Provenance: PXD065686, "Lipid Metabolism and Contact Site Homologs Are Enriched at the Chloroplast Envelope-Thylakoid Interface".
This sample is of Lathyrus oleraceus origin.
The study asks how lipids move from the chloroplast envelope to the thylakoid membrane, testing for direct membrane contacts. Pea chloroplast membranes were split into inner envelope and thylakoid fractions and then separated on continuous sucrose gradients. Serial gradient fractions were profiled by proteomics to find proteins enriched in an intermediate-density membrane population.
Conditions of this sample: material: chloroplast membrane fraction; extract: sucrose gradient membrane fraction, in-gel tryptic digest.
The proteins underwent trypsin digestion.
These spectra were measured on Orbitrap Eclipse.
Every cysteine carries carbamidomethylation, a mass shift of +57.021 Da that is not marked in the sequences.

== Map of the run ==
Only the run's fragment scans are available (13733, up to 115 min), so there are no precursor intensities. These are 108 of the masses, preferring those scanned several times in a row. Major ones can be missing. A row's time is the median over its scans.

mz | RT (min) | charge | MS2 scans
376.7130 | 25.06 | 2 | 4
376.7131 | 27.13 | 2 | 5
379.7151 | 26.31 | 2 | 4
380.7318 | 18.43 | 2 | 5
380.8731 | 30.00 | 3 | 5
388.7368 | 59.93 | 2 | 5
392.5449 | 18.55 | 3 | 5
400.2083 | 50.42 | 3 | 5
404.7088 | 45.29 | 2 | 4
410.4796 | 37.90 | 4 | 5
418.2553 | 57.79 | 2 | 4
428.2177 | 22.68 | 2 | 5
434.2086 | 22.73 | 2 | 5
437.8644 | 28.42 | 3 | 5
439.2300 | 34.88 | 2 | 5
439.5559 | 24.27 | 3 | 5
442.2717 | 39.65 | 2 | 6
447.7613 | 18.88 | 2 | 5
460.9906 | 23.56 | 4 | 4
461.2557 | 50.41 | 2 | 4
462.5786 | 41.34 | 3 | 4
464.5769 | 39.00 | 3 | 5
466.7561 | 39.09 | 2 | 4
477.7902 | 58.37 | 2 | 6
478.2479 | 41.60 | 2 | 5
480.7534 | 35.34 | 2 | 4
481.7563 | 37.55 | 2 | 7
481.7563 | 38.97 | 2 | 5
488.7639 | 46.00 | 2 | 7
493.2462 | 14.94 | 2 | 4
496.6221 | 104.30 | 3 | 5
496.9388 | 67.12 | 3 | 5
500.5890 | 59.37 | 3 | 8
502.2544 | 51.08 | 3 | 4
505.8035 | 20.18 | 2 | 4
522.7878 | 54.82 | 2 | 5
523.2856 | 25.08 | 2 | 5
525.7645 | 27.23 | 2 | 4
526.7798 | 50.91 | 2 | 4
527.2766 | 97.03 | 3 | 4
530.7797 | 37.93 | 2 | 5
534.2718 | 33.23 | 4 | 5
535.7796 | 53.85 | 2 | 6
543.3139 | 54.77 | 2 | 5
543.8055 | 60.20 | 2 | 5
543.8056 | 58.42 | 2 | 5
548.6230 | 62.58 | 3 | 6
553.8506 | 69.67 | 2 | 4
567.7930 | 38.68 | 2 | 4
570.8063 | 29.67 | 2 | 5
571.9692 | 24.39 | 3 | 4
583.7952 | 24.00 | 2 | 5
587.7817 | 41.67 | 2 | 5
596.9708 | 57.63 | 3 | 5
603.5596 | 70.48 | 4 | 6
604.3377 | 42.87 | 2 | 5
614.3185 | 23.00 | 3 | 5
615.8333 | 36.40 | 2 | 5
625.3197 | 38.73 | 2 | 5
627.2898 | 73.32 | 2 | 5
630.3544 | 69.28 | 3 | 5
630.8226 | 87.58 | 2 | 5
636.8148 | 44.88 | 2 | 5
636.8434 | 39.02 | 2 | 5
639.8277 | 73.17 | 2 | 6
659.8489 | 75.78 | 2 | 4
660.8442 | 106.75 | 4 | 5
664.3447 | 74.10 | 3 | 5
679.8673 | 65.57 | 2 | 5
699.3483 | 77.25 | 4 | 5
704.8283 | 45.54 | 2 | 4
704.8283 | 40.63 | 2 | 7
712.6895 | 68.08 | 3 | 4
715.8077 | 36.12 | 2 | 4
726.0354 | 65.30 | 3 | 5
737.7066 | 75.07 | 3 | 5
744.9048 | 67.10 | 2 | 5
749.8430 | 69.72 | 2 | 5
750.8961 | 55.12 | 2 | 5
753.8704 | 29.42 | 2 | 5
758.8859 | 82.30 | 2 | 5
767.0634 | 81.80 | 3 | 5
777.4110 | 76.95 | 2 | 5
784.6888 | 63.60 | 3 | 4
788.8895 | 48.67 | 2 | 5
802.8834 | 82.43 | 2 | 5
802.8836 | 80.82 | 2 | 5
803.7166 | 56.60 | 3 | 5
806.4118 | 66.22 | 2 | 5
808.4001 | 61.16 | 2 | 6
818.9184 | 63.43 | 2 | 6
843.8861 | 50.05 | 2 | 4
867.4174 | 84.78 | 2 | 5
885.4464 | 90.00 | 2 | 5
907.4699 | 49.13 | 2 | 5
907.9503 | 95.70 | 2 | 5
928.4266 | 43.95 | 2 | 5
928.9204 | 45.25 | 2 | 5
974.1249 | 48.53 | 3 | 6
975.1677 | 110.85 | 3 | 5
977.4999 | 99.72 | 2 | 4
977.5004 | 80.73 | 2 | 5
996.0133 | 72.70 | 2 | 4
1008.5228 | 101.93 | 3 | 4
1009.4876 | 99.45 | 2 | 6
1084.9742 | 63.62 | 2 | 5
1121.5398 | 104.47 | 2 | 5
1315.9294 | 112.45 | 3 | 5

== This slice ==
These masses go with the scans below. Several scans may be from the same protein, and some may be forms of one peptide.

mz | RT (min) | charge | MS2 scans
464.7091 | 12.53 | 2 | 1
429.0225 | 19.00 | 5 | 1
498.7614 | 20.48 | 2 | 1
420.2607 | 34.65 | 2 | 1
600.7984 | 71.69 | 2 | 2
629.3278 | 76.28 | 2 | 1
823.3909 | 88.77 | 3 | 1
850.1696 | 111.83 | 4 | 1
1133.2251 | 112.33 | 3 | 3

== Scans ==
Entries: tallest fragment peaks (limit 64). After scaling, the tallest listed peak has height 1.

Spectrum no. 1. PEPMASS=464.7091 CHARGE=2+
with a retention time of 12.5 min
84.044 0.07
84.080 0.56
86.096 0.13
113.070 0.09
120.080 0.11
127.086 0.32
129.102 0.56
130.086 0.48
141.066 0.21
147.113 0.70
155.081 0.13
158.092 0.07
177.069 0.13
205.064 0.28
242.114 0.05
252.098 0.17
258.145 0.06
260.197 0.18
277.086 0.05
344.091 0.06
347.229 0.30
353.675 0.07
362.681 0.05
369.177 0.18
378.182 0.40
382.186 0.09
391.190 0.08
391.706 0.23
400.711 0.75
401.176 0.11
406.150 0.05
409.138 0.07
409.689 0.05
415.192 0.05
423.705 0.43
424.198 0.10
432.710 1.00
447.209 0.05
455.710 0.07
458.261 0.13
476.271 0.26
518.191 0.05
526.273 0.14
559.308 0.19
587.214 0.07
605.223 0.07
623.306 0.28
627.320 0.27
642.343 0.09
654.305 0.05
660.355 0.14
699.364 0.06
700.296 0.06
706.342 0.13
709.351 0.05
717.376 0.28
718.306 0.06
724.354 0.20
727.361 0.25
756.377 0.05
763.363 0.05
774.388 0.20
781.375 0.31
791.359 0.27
Assignments: 84.044 [E-H2O immonium], 84.080 [K-NH3 immonium], 86.096 [L/I immonium], 129.102 [y1-H2O], 130.086 [y1-NH3], 141.066 [b2-CH4SO], 147.113 [y1], 177.069 [a2], 205.064 [b2], 242.114 [b3-CH4SO], 260.197 [y2], 347.229 [y3], 353.675 [y6-H2O++], 362.681 [y6++], 382.186 [y7-H2O++], 391.190 [y7++], 432.710 [precursor-CH4SO++], 458.261 [y4-H2O], 476.271 [y4], 518.191 [b5-CH4SO], 559.308 [y5-CH4SO], 605.223 [b6-CH4SO], 623.306 [y5], 660.355 [y6-CH4SO], 706.342 [y6-H2O], 717.376 [y7-CH4SO], 718.306 [b7-CH4SO], 724.354 [y6], 763.363 [y7-H2O], 781.375 [y7]
Ranking:
* M(ox)GTM(ox)ESLK (prob. 0.99)
Source protein: ADP,ATP carrier protein (KIW84_077087, A0A9D4W1I7)

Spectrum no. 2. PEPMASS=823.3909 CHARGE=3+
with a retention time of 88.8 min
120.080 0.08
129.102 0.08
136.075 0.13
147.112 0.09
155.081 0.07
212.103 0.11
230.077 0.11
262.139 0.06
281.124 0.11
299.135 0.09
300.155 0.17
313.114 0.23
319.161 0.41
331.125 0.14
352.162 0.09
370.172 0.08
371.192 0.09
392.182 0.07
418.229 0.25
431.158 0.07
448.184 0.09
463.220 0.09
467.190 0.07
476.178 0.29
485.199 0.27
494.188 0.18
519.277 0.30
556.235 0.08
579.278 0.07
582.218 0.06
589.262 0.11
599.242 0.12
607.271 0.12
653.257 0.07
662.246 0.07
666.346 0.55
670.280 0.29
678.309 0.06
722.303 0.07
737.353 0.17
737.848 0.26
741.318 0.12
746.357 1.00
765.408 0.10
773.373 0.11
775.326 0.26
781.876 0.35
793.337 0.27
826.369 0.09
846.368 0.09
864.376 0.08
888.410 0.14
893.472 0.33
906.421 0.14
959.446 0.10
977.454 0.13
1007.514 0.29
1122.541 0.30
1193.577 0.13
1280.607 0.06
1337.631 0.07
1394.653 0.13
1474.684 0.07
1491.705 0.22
Assignments: 120.080 [F immonium], 129.102 [y1-H2O], 136.075 [Y immonium], 147.112 [y1], 155.081 [int(PG)], 212.103 [int(PGG)], 230.077 [b3], 262.139 [y2], 299.135 [int(PGGS)], 300.155 [int(IDA)], 313.114 [b4-H2O], 319.161 [y3], 331.125 [b4], 370.172 [int(PGGSA)], 371.192 [int(DAIA)], 392.182 [int(YID)], 418.229 [y4], 463.220 [int(YIDA)], 476.178 [b5-H2O], 485.199 [int(PGGSAD)], 494.188 [b5], 519.277 [y5], 579.278 [a6], 589.262 [b6-H2O], 607.271 [b6], 666.346 [y6], 722.303 [b7], 737.353 [y16-H2O++], 737.848 [y16-NH3++], 746.357 [y16++], 765.408 [y7], 775.326 [b8-H2O], 781.876 [y17++], 793.337 [b8], 888.410 [b9-H2O], 893.472 [y9], 906.421 [b9], 959.446 [b10-H2O], 977.454 [b10], 1007.514 [y10], 1122.541 [y11], 1193.577 [y12], 1280.607 [y13], 1337.631 [y14], 1394.653 [y15], 1474.684 [y16-NH3], 1491.705 [y16]
Ranking:
* DGGTYIDAIAPGGSADNAGVFTVGDK (prob. 0.99)
Source protein: Uroporphyrin-III C-methyltransferase (KIW84_071672, A0A9D4VL64)

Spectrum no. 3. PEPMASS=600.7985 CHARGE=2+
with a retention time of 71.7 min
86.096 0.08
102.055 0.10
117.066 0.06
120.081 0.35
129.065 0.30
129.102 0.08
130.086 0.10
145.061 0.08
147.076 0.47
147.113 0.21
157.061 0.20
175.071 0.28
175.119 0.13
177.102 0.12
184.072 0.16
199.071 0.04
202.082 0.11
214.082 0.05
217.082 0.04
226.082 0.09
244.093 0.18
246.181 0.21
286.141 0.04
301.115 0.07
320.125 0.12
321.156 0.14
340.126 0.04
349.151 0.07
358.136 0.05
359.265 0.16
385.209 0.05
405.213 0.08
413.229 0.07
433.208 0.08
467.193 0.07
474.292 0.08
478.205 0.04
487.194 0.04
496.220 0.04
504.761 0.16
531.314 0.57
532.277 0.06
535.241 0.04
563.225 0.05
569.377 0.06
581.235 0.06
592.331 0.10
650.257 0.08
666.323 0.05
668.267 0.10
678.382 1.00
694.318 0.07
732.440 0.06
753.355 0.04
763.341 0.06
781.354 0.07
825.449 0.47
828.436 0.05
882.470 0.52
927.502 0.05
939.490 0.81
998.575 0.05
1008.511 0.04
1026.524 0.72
Assignments: 86.096 [L/I immonium], 117.066 [int(SG-CO)], 120.081 [F immonium], 129.102 [y1-H2O], 130.086 [y1-NH3], 145.061 [int(SG)], 147.076 [a2], 147.113 [y1], 157.061 [b2-H2O], 175.071 [b2], 184.072 [int(SGG-H2O)], 202.082 [int(SGG)], 244.093 [b3-H2O], 246.181 [y2], 286.141 [int(GDI)], 301.115 [b4-H2O], 320.125 [int(FGD)], 349.151 [int(SGGF)], 358.136 [b5-H2O], 359.265 [y3], 385.209 [int(GDIV)], 413.229 [y7++], 433.208 [int(FGDI)], 467.193 [int(FFGD)], 474.292 [y4], 504.761 [y10-H2O++], 531.314 [y5], 678.382 [y6], 825.449 [y7], 882.470 [y8], 939.490 [y9], 1008.511 [y10-H2O], 1026.524 [y10]
Ranking:
* SSSGGFFGDIVK (prob. 0.99)
Source protein: Phospholipid hydroperoxide glutathione peroxidase, chloroplastic (O24296)

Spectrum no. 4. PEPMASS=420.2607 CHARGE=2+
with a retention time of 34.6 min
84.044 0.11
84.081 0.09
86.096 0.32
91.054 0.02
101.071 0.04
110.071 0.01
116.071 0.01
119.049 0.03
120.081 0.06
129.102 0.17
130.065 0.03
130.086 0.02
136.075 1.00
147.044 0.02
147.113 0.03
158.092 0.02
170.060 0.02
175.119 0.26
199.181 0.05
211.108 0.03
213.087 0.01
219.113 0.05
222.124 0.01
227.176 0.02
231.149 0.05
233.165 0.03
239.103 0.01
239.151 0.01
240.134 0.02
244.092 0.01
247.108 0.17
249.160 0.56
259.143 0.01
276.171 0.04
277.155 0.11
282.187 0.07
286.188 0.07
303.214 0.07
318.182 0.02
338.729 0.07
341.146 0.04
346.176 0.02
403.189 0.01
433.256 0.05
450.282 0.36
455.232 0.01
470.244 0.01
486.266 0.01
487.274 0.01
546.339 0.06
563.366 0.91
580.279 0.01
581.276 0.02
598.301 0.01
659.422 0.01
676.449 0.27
Assignments: nothing assigned
Ranking: unassigned

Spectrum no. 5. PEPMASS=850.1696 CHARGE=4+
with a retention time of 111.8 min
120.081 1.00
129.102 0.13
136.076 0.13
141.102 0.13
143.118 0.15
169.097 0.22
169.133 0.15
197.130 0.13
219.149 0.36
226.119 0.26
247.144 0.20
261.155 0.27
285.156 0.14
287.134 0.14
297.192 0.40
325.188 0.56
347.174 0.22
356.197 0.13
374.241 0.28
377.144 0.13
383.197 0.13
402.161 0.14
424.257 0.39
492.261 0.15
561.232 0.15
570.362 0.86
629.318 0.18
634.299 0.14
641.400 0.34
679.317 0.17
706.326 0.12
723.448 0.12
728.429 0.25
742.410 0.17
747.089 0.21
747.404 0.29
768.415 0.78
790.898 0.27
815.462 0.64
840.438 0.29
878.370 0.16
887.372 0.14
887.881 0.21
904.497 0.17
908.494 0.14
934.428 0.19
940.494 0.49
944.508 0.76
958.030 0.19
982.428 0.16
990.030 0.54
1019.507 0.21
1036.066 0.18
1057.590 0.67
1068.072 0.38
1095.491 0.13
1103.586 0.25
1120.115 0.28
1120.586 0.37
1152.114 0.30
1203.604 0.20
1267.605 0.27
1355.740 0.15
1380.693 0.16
Assignments: 120.081 [F immonium], 129.102 [y1-H2O], 261.155 [y3], 285.156 [int(NAV)], 287.134 [int(GQT)], 347.174 [b3], 374.241 [y4], 377.144 [int(GGFD)], 402.161 [int(GQTD)], 424.257 [int(PVIGG)], 570.362 [y6], 641.400 [y7], 679.317 [b6], 728.429 [y8], 815.462 [y9], 878.370 [b8-NH3], 944.508 [y10], 982.428 [b9], 1057.590 [y11], 1355.740 [y14]
Ranking:
* QAFFGQTDSEGGFDTNAVAVANILESSAPVIGGK (prob. 0.90)
Source protein: Oxygen-evolving enhancer protein 2, chloroplastic (PSBP, P16059)

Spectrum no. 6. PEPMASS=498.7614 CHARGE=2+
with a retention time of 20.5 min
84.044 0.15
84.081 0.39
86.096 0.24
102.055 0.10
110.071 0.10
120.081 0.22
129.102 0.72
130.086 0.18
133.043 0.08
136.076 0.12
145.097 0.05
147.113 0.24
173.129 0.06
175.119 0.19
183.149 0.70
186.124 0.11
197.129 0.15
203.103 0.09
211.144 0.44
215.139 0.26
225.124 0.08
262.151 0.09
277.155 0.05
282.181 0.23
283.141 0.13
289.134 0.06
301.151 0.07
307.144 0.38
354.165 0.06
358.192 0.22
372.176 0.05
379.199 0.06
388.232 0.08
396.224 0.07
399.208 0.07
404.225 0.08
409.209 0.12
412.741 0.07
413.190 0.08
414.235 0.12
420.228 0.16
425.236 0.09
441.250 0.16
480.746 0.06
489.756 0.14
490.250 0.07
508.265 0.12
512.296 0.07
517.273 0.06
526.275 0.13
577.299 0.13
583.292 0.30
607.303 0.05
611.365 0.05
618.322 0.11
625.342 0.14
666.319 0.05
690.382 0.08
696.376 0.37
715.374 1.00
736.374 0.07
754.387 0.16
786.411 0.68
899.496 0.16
Assignments: 84.081 [K-NH3 immonium], 86.096 [L/I immonium], 129.102 [y1-H2O], 130.086 [y1-NH3], 133.043 [C(cam) immonium], 136.076 [Y immonium], 147.113 [y1], 283.141 [b3-H2O], 289.134 [y2-H2O], 301.151 [b3], 307.144 [y2], 396.224 [b4-H2O], 404.225 [y6-NH3++], 412.741 [y6++], 414.235 [b4], 420.228 [y3], 441.250 [y7++], 489.756 [precursor-H2O++], 490.250 [precursor-NH3++], 577.299 [b5], 583.292 [y4], 690.382 [b6], 696.376 [y5]
Ranking:
* DGKLYICK (prob. 0.99)
Source protein: Oxygen-evolving enhancer protein 2, chloroplastic (PSBP, P16059)

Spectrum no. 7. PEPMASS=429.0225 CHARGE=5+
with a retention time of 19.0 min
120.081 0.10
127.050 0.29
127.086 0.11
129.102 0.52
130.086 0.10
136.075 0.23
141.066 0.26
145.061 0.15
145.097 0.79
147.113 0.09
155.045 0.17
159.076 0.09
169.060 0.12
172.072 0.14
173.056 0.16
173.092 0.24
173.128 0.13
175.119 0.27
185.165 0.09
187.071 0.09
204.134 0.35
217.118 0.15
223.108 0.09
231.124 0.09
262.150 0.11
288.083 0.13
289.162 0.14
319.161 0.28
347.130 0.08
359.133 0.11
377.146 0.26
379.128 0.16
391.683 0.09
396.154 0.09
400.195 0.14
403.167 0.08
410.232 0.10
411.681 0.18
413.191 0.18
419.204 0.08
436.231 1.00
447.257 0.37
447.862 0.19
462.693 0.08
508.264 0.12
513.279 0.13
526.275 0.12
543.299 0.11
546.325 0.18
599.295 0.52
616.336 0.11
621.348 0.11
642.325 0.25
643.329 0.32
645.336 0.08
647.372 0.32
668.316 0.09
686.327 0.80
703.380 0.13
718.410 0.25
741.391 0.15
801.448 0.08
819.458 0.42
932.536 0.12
Assignments: 129.102 [y1-H2O], 130.086 [y1-NH3], 145.097 [a2], 147.113 [y1], 173.092 [b2], 204.134 [y2], 288.083 [int(DGD)], 319.161 [y3], 410.232 [y8++], 447.257 [y4], 546.325 [y5], 647.372 [y6], 718.410 [y7], 801.448 [y8-H2O], 819.458 [y8], 932.536 [y9]
Ranking:
* TADGDEGGKHQLITATVKDGK (prob. 0.99)
Source protein: Oxygen-evolving enhancer protein 2, chloroplastic (PSBP, P16059)

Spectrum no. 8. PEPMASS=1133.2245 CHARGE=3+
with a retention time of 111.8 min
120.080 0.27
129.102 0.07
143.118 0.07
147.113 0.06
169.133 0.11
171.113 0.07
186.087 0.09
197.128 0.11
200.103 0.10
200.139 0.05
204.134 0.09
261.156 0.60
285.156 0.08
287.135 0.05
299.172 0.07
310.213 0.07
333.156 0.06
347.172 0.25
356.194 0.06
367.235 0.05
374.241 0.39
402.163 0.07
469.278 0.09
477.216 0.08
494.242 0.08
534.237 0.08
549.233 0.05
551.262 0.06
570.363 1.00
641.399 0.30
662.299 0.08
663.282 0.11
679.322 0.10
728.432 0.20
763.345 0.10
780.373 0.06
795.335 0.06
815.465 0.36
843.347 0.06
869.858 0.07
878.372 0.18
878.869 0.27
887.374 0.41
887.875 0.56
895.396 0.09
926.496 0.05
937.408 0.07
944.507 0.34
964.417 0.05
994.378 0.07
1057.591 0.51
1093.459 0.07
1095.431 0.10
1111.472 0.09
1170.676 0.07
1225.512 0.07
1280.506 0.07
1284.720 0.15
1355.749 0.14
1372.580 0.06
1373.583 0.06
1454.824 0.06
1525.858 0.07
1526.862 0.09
Same neutral mass as scan 5, at another charge and at about the same time. Shared peaks include scan 5's y4, y6, y7, y8, y9, y10, y11 and y14.
Assignments: 120.080 [F immonium], 129.102 [y1-H2O], 143.118 [int(AV-CO)], 147.113 [y1], 169.133 [int(PV-CO)], 171.113 [int(AV)], 186.087 [int(GQ)], 197.128 [int(PV)], 200.103 [b2], 204.134 [y2], 261.156 [y3], 285.156 [int(NAV)], 287.135 [int(GQT)], 299.172 [int(ANI)], 310.213 [int(PVI)], 333.156 [int(FGQ)], 347.172 [b3], 356.194 [int(NAVA)], 367.235 [int(PVIG)], 374.241 [y4], 402.163 [int(GQTD)], 477.216 [b4-NH3], 494.242 [b4], 534.237 [b5-NH3], 551.262 [b5], 570.363 [y6], 641.399 [y7], 662.299 [b6-NH3], 679.322 [b6], 728.432 [y8], 763.345 [b7-NH3], 780.373 [b7], 815.465 [y9], 878.372 [b8-NH3], 895.396 [b8], 926.496 [y10-H2O], 944.507 [y10], 964.417 [b9-H2O], 1057.591 [y11], 1093.459 [b10-H2O], 1111.472 [b10], 1170.676 [y12], 1225.512 [b12], 1284.720 [y13], 1355.749 [y14], 1372.580 [b13], 1373.583 [b13 isotope], 1454.824 [y15], 1525.858 [y16], 1526.862 [y16 isotope]
Ranking:
* QAFFGQTDSEGGFDTNAVAVANILESSAPVIGGK (prob. 0.99)
Source protein: Oxygen-evolving enhancer protein 2, chloroplastic (PSBP, P16059)

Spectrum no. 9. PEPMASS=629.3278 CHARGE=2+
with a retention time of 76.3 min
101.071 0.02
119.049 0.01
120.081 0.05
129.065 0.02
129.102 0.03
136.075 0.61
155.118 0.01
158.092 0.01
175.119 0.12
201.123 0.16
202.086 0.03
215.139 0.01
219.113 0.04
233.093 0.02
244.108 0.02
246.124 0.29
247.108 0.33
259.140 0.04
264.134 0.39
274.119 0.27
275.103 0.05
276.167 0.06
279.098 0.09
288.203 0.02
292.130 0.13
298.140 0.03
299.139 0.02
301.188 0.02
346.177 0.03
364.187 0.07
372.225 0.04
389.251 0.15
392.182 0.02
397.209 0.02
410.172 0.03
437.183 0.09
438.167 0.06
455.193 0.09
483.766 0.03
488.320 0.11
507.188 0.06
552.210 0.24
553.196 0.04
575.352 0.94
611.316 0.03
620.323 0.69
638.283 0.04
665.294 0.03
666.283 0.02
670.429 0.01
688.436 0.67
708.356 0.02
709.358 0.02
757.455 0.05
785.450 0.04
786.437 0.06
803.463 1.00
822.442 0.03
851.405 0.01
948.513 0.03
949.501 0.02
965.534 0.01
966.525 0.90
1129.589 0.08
Assignments: 101.071 [a1], 136.075 [Y immonium], 158.092 [y1-NH3], 175.119 [y1], 201.123 [int(IS)], 215.139 [int(LT)], 259.140 [y2-NH3], 264.134 [a2], 274.119 [b2-H2O], 275.103 [b2-NH3], 276.167 [y2], 279.098 [int(YN(deam))], 292.130 [b2], 372.225 [y3-NH3], 389.251 [y3], 392.182 [int(YN(deam)I)], 437.183 [b3-H2O], 438.167 [b3-NH3], 455.193 [b3], 483.766 [y8++], 488.320 [y4], 552.210 [b4-H2O], 553.196 [b4-NH3], 575.352 [y5], 620.323 [precursor-H2O++], 665.294 [b5-H2O], 666.283 [b5-NH3], 670.429 [y6-H2O], 688.436 [y6], 785.450 [y7-H2O], 786.437 [y7-NH3], 803.463 [y7], 948.513 [y8-H2O], 949.501 [y8-NH3], 966.525 [y8], 1129.589 [y9]
Ranking:
* QYYN(deam)ISVLTR (prob. 0.99)
Source protein: Oxygen-evolving enhancer protein 2, chloroplastic (PSBP, P16059)

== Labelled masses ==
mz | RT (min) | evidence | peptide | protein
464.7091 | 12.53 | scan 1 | M(ox)GTM(ox)ESLK | ADP,ATP carrier protein (A0A9D4W1I7)
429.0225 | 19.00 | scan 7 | TADGDEGGKHQLITATVKDGK | PSBP
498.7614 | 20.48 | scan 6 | DGKLYICK | PSBP
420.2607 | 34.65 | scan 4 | unknown | -
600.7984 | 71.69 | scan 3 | SSSGGFFGDIVK | Phospholipid hydroperoxide glutathione peroxidase, chloroplastic (O24296)
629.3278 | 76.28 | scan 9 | QYYN(deam)ISVLTR | PSBP
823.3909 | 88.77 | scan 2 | DGGTYIDAIAPGGSADNAGVFTVGDK | Uroporphyrin-III C-methyltransferase (A0A9D4VL64)
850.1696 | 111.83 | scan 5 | QAFFGQTDSEGGFDTNAVAVANILESSAPVIGGK | PSBP
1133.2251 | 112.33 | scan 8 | QAFFGQTDSEGGFDTNAVAVANILESSAPVIGGK | PSBP

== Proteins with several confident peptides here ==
- Scans 5, 6, 7, 8 and 9: 4 peptides of Oxygen-evolving enhancer protein 2, chloroplastic (PSBP, P16059). These scans cover residues 164-233 of its 259 residues.